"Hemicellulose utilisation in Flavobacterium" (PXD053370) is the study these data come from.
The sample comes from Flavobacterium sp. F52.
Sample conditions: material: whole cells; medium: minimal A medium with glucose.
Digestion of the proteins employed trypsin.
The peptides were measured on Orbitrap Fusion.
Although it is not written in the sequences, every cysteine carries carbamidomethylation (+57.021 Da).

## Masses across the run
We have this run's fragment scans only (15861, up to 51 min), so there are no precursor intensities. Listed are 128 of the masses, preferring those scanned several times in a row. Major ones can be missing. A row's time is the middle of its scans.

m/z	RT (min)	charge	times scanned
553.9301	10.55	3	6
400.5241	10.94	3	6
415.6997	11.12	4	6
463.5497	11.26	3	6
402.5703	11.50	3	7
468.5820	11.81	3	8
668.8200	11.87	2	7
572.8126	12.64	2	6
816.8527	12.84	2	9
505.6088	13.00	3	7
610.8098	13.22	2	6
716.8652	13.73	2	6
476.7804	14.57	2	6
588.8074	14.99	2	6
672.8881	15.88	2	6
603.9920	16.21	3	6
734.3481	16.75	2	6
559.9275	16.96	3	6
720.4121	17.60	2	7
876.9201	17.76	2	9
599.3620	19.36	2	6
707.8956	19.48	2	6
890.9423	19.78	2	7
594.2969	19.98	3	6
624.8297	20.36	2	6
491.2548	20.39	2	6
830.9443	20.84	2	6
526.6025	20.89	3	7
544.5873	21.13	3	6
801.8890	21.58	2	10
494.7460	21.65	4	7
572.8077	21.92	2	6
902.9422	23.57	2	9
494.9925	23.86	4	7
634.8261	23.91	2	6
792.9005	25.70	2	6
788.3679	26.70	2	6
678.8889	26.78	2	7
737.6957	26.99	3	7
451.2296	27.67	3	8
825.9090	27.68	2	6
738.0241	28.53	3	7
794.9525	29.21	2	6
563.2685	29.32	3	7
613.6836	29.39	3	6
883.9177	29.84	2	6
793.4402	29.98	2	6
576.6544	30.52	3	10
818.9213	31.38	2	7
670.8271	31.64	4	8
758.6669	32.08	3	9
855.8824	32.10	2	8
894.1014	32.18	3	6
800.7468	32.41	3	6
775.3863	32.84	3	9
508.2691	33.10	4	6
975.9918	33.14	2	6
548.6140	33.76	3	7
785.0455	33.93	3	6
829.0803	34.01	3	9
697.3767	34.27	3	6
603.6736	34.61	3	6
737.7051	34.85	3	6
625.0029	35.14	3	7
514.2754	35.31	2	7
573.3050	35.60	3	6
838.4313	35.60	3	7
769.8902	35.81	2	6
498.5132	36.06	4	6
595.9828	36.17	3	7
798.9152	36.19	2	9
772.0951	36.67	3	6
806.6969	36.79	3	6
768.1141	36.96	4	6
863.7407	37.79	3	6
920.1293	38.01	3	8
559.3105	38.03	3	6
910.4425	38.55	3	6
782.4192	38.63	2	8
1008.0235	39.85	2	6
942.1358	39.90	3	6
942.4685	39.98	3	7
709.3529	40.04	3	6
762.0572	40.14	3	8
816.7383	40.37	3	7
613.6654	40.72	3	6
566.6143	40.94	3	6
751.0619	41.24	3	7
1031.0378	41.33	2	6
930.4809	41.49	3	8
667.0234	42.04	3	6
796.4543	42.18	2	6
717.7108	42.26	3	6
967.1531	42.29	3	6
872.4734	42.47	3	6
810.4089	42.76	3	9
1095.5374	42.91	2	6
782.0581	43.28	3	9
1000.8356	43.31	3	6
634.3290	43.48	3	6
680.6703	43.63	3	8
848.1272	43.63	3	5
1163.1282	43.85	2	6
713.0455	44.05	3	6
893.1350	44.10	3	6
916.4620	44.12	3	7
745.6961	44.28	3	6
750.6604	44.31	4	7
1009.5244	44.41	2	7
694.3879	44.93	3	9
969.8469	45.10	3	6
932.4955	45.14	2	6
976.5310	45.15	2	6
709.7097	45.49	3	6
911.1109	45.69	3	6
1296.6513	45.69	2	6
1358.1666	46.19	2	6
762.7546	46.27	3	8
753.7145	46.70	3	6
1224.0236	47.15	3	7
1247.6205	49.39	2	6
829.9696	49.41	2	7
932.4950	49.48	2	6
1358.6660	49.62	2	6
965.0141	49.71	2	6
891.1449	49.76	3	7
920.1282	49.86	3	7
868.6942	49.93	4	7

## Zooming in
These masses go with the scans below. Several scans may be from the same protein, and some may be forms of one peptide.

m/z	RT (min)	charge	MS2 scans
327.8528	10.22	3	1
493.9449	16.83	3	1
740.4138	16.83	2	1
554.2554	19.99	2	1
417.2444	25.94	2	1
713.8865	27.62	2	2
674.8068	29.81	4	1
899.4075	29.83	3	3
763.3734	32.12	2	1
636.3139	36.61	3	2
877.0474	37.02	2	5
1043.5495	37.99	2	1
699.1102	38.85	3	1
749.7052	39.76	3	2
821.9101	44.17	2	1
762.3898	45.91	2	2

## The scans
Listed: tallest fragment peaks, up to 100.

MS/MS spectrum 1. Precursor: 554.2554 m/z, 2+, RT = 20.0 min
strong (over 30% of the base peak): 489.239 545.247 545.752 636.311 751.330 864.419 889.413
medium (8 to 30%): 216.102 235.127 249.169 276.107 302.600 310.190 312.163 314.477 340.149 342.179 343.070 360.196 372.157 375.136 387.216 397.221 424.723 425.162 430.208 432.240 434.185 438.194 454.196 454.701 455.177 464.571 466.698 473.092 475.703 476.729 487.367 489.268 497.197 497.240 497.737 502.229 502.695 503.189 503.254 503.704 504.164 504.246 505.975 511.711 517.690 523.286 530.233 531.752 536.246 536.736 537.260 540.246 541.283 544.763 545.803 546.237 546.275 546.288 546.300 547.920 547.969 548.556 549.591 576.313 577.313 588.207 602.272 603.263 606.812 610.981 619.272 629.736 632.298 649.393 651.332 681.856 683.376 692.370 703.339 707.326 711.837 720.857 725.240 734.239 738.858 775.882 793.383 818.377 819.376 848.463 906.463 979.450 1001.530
Sequences that fit:
- QDIDFEQGR: secure
Fragment ions: 360.196 y3+, 489.239 y4+, 636.311 y5+, 751.330 y6+, 864.419 y7+, 979.450 y8+, 619.272 b5+, 340.149 b3-NH3+, 454.196 b4-H2O+, 455.177 b4-NH3+, 545.247 p-H2O++, 545.752 p-NH3++

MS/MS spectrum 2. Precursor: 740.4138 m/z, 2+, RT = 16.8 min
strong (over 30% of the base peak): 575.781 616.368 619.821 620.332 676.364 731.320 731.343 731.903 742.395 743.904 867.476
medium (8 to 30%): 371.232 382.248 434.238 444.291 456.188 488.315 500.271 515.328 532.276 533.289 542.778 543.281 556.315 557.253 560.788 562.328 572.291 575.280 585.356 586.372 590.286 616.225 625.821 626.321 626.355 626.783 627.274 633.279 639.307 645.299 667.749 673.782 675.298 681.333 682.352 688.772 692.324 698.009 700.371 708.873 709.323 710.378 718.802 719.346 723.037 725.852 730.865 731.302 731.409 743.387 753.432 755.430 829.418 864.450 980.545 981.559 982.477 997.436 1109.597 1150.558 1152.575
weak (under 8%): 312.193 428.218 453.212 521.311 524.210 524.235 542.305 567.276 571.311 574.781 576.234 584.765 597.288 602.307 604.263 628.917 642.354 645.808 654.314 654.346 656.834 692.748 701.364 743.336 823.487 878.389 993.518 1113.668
Sequences that fit:
- KLEEINHQLVTR: secure
Fragment ions: 488.315 y4+, 616.368 y5+, 753.432 y6+, 867.476 y7+, 434.238 y7++, 980.545 y8+, 1109.597 y9+, 619.821 y10++, 676.364 y11++, 371.232 b3+, 500.271 b4+, 864.450 b7+, 710.378 b6-NH3+, 731.409 p-H2O++, 731.903 p-NH3++

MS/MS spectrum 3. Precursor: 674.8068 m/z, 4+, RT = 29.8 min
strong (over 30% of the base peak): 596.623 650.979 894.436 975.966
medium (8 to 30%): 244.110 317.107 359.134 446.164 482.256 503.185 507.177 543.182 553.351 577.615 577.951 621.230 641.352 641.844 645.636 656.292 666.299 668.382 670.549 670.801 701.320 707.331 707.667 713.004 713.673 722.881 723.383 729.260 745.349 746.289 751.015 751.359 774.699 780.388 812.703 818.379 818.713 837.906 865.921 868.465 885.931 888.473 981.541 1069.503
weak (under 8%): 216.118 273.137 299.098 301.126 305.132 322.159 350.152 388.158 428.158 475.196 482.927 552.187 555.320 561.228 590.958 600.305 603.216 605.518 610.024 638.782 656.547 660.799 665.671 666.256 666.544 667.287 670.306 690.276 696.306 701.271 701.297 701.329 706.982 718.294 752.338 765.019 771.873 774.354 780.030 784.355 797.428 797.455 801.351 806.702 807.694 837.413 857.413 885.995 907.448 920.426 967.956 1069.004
Sequences that fit:
- GWDSNWYGGNDYGDKLAEDHKIR: secure
Fragment ions: 553.351 y4+, 668.382 y5+, 797.428 y6+, 868.465 y7+, 981.541 y8+, 555.320 y9++, 641.352 y11++, 722.881 y12++, 482.256 y12+++, 780.388 y13++, 837.413 y14++, 865.921 y15++, 577.615 y15+++, 894.436 y16++, 596.623 y16+++, 975.966 y17++, 650.979 y17+++, 1069.004 y18++, 713.004 y18+++, 751.015 y19+++, 780.030 y20+++, 818.379 y21+++, 244.110 b2+, 359.134 b3+, 446.164 b4+, 746.289 b6+, 771.873 y13-NH3++, 857.413 y15-NH3++, 885.931 y16-NH3++, 428.158 b4-H2O+, 543.182 b5-NH3+, 729.260 b6-NH3+, 718.294 a6+, 670.306 p-H2O++++, 670.549 p-NH3++++, 299.098 internal DSN-H2O, 301.126 internal NW, 317.107 internal DSN, 388.158 internal SNW, 503.185 internal WDSN, 577.951 y15+++ isotope, 670.801 p-NH3++++ isotope, 723.383 y12++ isotope, 818.713 y21+++ isotope

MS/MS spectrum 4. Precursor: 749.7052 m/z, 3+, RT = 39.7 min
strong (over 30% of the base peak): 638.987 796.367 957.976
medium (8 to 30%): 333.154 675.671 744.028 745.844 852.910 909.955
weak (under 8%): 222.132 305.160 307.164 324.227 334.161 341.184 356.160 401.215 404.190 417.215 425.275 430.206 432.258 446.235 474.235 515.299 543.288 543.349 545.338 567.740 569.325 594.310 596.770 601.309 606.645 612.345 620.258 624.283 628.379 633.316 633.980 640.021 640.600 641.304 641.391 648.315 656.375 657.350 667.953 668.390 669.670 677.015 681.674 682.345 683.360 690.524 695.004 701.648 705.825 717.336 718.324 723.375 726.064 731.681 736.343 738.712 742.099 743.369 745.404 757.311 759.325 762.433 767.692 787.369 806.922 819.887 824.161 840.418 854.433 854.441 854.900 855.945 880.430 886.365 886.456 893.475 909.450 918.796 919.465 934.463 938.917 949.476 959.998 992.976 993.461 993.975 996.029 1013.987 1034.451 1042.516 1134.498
Sequences that fit:
- FGQPLITGSVLTFEHSENDR: secure
Fragment ions: 404.190 y3+, 620.258 y5+, 757.311 y6+, 886.365 y7+, 567.740 y9++, 624.283 y10++, 717.336 y12++, 745.844 y13++, 796.367 y14++, 852.910 y15++, 909.450 y16++, 957.976 y17++, 638.987 y17+++, 681.674 y18+++, 333.154 b3+, 430.206 b4+, 543.288 b5+, 656.375 b6+, 787.369 y14-H2O++, 949.476 y17-NH3++, 305.160 a3+, 628.379 a6+, 744.028 p-NH3+++, 324.227 internal PLI, 425.275 internal PLIT, 569.325 internal PLITGS, 909.955 y16++ isotope

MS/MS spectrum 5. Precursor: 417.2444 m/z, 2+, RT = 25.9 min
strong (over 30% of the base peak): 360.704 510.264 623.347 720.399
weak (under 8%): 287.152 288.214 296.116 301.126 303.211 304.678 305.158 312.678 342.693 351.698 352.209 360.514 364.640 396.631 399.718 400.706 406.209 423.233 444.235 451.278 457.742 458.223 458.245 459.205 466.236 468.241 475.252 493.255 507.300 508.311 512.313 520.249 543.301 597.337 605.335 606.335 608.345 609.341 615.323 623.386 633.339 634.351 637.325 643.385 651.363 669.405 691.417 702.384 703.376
Sequences that fit:
- IPLSTFR: secure
Fragment ions: 423.233 y3+, 510.264 y4+, 623.347 y5+, 720.399 y6+, 360.704 y6++, 305.158 y2-NH3+, 406.209 y3-NH3+, 605.335 y5-H2O+, 702.384 y6-H2O+, 703.376 y6-NH3+, 351.698 y6-H2O++

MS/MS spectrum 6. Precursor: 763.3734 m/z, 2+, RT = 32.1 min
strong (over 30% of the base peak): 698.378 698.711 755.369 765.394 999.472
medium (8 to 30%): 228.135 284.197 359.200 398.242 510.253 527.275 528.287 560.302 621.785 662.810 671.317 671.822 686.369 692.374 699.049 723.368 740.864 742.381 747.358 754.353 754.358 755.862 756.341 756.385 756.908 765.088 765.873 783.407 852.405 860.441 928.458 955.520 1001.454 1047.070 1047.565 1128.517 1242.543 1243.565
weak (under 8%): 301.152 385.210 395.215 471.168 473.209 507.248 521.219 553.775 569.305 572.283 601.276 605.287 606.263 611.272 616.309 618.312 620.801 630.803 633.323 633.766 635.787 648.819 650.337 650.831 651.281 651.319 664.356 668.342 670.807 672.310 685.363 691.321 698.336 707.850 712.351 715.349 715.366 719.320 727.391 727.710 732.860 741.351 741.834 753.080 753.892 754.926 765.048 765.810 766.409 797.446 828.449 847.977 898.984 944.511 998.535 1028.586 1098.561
Sequences that fit:
- ALVNEFEYEGNIK: secure
Fragment ions: 560.302 y5+, 723.368 y6+, 852.405 y7+, 999.472 y8+, 1128.517 y9+, 1242.543 y10+, 621.785 y10++, 671.317 y11++, 284.197 b3+, 398.242 b4+, 527.275 b5+, 662.810 y11-NH3++, 510.253 b5-NH3+, 671.822 y11++ isotope

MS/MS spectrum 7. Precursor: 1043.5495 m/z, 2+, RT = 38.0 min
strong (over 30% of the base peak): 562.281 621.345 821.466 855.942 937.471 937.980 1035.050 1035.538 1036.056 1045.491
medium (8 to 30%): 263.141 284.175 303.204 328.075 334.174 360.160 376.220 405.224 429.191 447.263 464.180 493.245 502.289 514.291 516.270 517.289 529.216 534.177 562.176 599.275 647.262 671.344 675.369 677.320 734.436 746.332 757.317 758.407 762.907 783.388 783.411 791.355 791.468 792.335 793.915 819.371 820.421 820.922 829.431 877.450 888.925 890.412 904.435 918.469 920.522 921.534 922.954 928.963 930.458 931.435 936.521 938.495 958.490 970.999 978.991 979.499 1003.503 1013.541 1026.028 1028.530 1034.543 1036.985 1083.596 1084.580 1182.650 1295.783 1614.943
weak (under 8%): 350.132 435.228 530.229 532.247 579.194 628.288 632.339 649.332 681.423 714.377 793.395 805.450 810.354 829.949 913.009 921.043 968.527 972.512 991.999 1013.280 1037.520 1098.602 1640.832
Sequences that fit:
- LVYADNDIVYVSIHSLHK: secure
Fragment ions: 284.175 y2+, 621.345 y5+, 734.436 y6+, 821.466 y7+, 920.522 y8+, 1083.596 y9+, 1182.650 y10+, 762.907 y13++, 820.421 y14++, 855.942 y15++, 937.471 y16++, 376.220 b3+, 447.263 b4+, 562.281 b5+, 791.355 b7+, 904.435 b8+, 1003.503 b9+, 928.963 y16-NH3++, 793.395 b14-NH3++, 1034.543 p-H2O++, 1035.050 p-NH3++, 334.174 internal VYA, 350.132 internal YAD, 820.922 y14++ isotope, 921.534 y8+ isotope, 937.980 y16++ isotope

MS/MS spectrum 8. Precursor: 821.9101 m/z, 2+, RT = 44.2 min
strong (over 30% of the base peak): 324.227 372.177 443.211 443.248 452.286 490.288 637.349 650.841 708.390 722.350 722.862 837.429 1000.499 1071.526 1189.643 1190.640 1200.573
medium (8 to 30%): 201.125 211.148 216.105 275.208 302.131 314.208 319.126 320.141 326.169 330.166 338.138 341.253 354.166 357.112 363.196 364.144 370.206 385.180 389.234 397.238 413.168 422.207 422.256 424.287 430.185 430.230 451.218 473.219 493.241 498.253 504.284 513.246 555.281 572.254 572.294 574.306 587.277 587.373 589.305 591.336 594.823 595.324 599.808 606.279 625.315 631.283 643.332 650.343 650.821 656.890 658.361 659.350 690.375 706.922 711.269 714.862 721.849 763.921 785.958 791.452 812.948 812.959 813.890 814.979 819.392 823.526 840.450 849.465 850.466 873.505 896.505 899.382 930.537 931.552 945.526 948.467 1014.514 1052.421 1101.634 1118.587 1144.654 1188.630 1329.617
Sequences that fit:
- TVLEEAYEAFTEIK: secure
Fragment ions: 389.234 y3+, 490.288 y4+, 637.349 y5+, 708.390 y6+, 837.429 y7+, 1000.499 y8+, 1071.526 y9+, 1200.573 y10+, 1329.617 y11+, 721.849 y12++, 201.125 b2+, 314.208 b3+, 443.248 b4+, 572.294 b5+, 643.332 b6+, 690.375 y6-H2O+, 625.315 b6-H2O+, 354.166 internal LEE-H2O, 372.177 internal LEE, 443.211 internal LEEA, 722.350 y12++ isotope

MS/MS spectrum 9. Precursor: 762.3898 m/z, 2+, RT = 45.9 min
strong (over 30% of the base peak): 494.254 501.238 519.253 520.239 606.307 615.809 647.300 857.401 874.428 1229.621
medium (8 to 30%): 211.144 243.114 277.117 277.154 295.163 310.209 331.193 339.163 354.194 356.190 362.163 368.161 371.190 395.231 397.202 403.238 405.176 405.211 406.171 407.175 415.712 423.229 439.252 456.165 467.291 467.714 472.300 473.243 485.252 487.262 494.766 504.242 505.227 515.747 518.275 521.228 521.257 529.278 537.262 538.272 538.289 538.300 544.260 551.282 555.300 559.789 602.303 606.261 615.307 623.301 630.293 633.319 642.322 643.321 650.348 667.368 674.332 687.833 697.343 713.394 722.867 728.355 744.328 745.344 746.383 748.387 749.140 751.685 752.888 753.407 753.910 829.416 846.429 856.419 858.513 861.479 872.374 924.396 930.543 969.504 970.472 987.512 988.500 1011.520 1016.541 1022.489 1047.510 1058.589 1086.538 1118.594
Sequences that fit:
- QELFENIINQYI: secure
Fragment ions: 295.163 y2+, 423.229 y3+, 537.262 y4+, 650.348 y5+, 371.190 b3+, 647.300 b5+, 874.428 b7+, 987.512 b8+, 1229.621 b10+, 277.154 y2-H2O+, 405.211 y3-H2O+, 519.253 y4-H2O+, 520.239 y4-NH3+, 633.319 y5-NH3+, 988.500 y8-H2O+, 501.238 b4-NH3+, 744.328 b6-NH3+, 856.419 b7-H2O+, 857.401 b7-NH3+, 969.504 b8-H2O+, 970.472 b8-NH3+, 846.429 a7+, 356.190 internal INQ, 406.171 internal NQY, 504.242 internal LFEN

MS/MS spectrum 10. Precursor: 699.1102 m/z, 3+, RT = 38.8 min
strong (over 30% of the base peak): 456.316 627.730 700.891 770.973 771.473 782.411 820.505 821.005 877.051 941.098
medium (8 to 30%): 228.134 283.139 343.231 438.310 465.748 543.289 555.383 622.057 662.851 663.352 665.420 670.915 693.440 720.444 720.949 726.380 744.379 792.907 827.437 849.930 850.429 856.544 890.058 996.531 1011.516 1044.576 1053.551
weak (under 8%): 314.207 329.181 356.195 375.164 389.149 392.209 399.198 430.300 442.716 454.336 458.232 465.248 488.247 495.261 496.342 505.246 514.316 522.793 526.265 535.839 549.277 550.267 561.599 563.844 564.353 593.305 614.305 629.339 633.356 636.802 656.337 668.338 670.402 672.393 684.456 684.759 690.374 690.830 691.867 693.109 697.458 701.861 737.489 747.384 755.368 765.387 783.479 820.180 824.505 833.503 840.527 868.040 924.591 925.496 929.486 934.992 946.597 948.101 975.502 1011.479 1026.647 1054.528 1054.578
Sequences that fit:
- TLKLVTVTITTARPGIIIGK: secure
Fragment ions: 430.300 y4+, 697.458 y7+, 924.591 y9+, 563.844 y11++, 670.915 y13++, 720.444 y14++, 770.973 y15++, 820.505 y16++, 877.051 y17++, 941.098 y18++, 627.730 y18+++, 343.231 b3+, 456.316 b4+, 555.383 b5+, 856.544 b8+, 535.839 b10++, 833.503 b16++, 890.058 b17++, 946.597 b18++, 868.040 y17-H2O++, 438.310 b4-H2O+, 737.489 b7-H2O+, 824.505 b16-H2O++, 693.109 p-H2O+++, 693.440 p-NH3+++, 314.207 internal LVT, 454.336 internal LKLV, 720.949 y14++ isotope, 771.473 y15++ isotope, 821.005 y16++ isotope

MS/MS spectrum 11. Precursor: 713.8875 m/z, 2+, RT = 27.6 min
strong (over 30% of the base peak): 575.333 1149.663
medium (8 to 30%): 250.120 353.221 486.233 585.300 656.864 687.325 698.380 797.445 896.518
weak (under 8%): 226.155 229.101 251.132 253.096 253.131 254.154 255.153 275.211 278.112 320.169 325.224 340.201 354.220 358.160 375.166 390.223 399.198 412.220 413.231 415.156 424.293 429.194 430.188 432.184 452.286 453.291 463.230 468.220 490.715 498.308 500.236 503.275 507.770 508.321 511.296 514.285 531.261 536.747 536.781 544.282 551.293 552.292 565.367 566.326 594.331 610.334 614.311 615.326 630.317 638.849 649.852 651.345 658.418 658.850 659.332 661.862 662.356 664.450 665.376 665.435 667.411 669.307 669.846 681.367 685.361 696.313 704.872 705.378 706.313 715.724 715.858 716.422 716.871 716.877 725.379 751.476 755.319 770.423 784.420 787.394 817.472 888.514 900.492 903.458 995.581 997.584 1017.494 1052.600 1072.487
Sequences that fit:
- NYPGVVVIVSHDK: secure
Fragment ions: 399.198 y3+, 486.233 y4+, 585.300 y5+, 698.380 y6+, 797.445 y7+, 896.518 y8+, 995.581 y9+, 1052.600 y10+, 1149.663 y11+, 575.333 y11++, 656.864 y12++, 278.112 b2+, 375.166 b3+, 432.184 b4+, 531.261 b5+, 630.317 b6+, 468.220 y4-H2O+, 681.367 y6-NH3+, 390.223 y7-H2O++, 566.326 y11-H2O++, 415.156 b4-NH3+, 250.120 a2+, 704.872 p-H2O++, 705.378 p-NH3++, 452.286 internal PGVVV, 565.367 internal PGVVVI

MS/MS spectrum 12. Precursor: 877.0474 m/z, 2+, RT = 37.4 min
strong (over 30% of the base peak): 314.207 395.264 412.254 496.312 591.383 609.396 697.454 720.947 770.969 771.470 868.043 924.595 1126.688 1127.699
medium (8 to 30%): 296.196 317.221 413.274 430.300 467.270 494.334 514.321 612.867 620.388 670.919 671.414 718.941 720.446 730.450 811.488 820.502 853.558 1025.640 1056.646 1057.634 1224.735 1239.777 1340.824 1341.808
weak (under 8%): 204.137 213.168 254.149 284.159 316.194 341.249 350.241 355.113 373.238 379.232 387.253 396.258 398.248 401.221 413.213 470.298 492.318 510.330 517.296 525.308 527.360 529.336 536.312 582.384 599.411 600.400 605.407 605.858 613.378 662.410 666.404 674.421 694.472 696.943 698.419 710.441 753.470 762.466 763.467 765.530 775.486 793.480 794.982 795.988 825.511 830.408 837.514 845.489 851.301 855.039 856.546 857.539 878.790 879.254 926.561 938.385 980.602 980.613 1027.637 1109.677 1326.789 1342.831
Against scan 10, the neutral mass is about 342.23 Da lighter. The peaks in common include that scan's y4+, y7+, y9+, y13++, y14++, y15++ and y16++. Shifted by that mass, divided by the ion's charge: scan 10's b8+ to 514.321 (b5+ here), b17++ to 718.941 (b14++ here), b18++ to 775.486 (b15++ here).
Sequences that fit:
- LVTVTITTARPGIIIGK: secure
Fragment ions: 204.137 y2+, 317.221 y3+, 430.300 y4+, 600.400 y6+, 697.454 y7+, 853.558 y8+, 924.595 y9+, 1025.640 y10+, 1126.688 y11+, 1239.777 y12+, 620.388 y12++, 1340.824 y13+, 670.919 y13++, 720.446 y14++, 770.969 y15++, 820.502 y16++, 314.207 b3+, 413.274 b4+, 514.321 b5+, 1056.646 b10+, 605.858 b12++, 662.410 b13++, 718.941 b14++, 775.486 b15++, 1109.677 y11-NH3+, 762.466 y15-NH3++, 296.196 b3-H2O+, 395.264 b4-H2O+, 496.312 b5-H2O+, 609.396 b6-H2O+, 710.441 b7-H2O+, 811.488 b8-H2O+, 794.982 b16-H2O++, 868.043 p-H2O++, 494.334 internal PGIII, 720.947 y14++ isotope, 771.470 y15++ isotope, 1127.699 y11+ isotope

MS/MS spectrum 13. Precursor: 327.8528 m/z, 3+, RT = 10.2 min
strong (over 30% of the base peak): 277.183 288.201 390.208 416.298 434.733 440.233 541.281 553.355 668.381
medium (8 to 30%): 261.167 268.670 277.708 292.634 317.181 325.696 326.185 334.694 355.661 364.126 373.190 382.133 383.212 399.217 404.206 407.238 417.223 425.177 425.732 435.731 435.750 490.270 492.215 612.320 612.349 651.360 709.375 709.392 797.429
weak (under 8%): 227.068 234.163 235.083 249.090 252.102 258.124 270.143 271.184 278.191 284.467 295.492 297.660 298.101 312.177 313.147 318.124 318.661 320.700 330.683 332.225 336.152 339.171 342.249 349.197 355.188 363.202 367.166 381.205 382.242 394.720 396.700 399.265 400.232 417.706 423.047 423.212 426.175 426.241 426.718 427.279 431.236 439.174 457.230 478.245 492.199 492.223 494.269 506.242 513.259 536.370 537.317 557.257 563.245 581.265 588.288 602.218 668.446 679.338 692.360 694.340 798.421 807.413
Compared with scan 3, this peptide measures about 1714.66 Da lighter. The peaks in common include scan 3's y4+, y5+ and y6+.
Sequences that fit:
- LAEDHKIR: secure
Fragment ions: 288.201 y2+, 416.298 y3+, 553.355 y4+, 277.183 y4++, 668.381 y5+, 334.694 y5++, 797.429 y6+, 399.217 y6++, 434.733 y7++, 694.340 b6+, 399.265 y3-NH3+, 268.670 y4-NH3++, 651.360 y5-NH3+, 326.185 y5-NH3++, 390.208 y6-H2O++, 425.732 y7-H2O++, 339.171 b6-NH3++, 364.126 internal EDH-H2O, 382.133 internal EDH, 494.269 internal DHKI

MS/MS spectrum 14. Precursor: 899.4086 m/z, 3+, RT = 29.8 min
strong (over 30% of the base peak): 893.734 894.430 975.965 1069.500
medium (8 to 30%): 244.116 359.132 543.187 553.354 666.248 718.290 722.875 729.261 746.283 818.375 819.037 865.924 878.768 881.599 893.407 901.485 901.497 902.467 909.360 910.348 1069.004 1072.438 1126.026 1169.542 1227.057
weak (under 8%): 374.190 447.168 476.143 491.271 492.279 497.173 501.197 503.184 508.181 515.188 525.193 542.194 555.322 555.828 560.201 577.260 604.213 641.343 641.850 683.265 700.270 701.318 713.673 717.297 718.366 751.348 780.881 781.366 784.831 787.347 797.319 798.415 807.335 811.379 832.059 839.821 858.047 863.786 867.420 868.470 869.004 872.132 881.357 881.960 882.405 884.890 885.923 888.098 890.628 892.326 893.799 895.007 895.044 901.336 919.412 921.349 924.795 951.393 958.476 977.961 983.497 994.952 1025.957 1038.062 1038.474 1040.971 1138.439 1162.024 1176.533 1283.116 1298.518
Same neutral mass as scan 3, at another charge and at about the same time. Shared peaks include that scan's y9++, y11++, y12++, y15++, y16++, y17++, y18++ and y21+++.
Sequences that fit:
- GWDSNWYGGNDYGDKLAEDHKIR: secure
Fragment ions: 553.354 y4+, 868.470 y7+, 491.271 y8++, 555.322 y9++, 641.343 y11++, 722.875 y12++, 865.924 y15++, 894.430 y16++, 975.965 y17++, 1069.004 y18++, 1126.026 y19++, 1169.542 y20++, 1227.057 y21++, 818.375 y21+++, 359.132 b3+, 560.201 b5+, 746.283 b6+, 909.360 b7+, 1072.438 b19++, 885.923 y16-NH3++, 542.194 b5-H2O+, 543.187 b5-NH3+, 729.261 b6-NH3+, 892.326 b7-NH3+, 718.290 a6+, 881.357 a7+, 893.407 p-H2O+++, 893.734 p-NH3+++, 503.184 internal WDSN, 555.828 y9++ isotope

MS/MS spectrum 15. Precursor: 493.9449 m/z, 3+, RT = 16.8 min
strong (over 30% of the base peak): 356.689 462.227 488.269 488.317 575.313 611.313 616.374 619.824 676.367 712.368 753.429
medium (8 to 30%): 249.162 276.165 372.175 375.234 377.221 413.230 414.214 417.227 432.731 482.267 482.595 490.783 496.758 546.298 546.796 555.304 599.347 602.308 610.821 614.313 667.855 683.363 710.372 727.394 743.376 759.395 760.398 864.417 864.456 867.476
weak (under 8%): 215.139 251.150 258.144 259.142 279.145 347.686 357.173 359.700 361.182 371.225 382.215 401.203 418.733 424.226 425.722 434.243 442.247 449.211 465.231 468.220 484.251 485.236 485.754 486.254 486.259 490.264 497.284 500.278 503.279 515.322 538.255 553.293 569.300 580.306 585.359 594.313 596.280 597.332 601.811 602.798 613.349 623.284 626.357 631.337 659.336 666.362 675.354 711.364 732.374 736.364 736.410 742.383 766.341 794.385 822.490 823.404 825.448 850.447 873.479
The same neutral mass as scan 2, at another charge and at about the same time. Shared peaks include that scan's b7+, y4+, y5+, y6+, y7+, y7++, y10++ and y11++.
Sequences that fit:
- KLEEINHQLVTR: secure
Fragment ions: 276.165 y2+, 375.234 y3+, 488.317 y4+, 616.374 y5+, 753.429 y6+, 377.221 y6++, 867.476 y7+, 434.243 y7++, 490.783 y8++, 555.304 y9++, 619.824 y10++, 676.367 y11++, 371.225 b3+, 613.349 b5+, 727.394 b6+, 864.456 b7+, 432.731 b7++, 496.758 b8++, 259.142 y2-NH3+, 599.347 y5-NH3+, 736.410 y6-NH3+, 850.447 y7-NH3+, 546.298 y9-H2O++, 546.796 y9-NH3++, 610.821 y10-H2O++, 611.313 y10-NH3++, 667.855 y11-NH3++, 710.372 b6-NH3+, 585.359 a5+, 488.269 p-NH3+++, 357.173 internal EIN, 372.175 internal LEE

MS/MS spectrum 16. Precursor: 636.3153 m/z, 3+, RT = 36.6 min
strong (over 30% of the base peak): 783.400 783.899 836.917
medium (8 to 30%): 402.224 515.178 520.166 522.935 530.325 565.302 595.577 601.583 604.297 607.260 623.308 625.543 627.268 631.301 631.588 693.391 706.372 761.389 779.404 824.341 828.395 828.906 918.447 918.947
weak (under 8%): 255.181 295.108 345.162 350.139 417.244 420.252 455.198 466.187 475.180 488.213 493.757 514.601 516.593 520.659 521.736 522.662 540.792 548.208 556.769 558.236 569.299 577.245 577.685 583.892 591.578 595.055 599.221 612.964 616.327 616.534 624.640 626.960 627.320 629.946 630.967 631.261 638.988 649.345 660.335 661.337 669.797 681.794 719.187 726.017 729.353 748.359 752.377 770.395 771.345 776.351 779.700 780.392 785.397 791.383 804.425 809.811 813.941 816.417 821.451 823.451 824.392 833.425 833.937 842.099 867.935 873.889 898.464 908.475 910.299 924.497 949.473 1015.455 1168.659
Sequences that fit:
- AYDFNKPYSQYLELR: secure
Fragment ions: 417.244 y3+, 530.325 y4+, 693.391 y5+, 821.451 y6+, 908.475 y7+, 779.404 y12++, 836.917 y13++, 918.447 y14++, 804.425 y6-NH3+, 402.224 y6-H2O++, 770.395 y12-H2O++, 918.947 y14++ isotope

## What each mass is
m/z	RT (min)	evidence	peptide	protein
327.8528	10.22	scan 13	LAEDHKIR	rpsC
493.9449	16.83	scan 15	KLEEINHQLVTR	Probable ATP-binding protein YbiT (A0AAC9CY64)
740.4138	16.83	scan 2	KLEEINHQLVTR	Probable ATP-binding protein YbiT (A0AAC9CY64)
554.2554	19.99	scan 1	QDIDFEQGR	Probable ATP-binding protein YbiT (A0AAC9CY64)
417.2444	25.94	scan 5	IPLSTFR	rpsC
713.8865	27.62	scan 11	NYPGVVVIVSHDK	Probable ATP-binding protein YbiT (A0AAC9CY64)
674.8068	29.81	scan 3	GWDSNWYGGNDYGDKLAEDHKIR	rpsC
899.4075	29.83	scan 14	GWDSNWYGGNDYGDKLAEDHKIR	rpsC
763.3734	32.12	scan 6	ALVNEFEYEGNIK	Probable ATP-binding protein YbiT (A0AAC9CY64)
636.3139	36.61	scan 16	AYDFNKPYSQYLELR	Probable ATP-binding protein YbiT (A0AAC9CY64)
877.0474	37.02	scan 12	LVTVTITTARPGIIIGK	rpsC
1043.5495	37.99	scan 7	LVYADNDIVYVSIHSLHK	mfd
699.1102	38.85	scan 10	TLKLVTVTITTARPGIIIGK	rpsC
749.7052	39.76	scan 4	FGQPLITGSVLTFEHSENDR	-
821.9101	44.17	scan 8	TVLEEAYEAFTEIK	Probable ATP-binding protein YbiT (A0AAC9CY64)
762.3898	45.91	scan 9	QELFENIINQYI	xylA

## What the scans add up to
- Scans 1, 2, 6, 8, 11, 15 and 16: 6 peptides of Probable ATP-binding protein YbiT (yheS_1, A0AAC9CY64, Flavobacterium anhuiense). These scans cover residues 71-93, 98-109, 208-220, 238-252 and 372-384 of its 640 residues.
- Scans 3, 5, 10, 12, 13 and 14: 5 peptides of Small ribosomal subunit protein uS3 (rpsC, A0A1G5J7G8, Flavobacterium anhuiense). These scans cover residues 17-39, 59-78 and 172-178 of its 252 residues.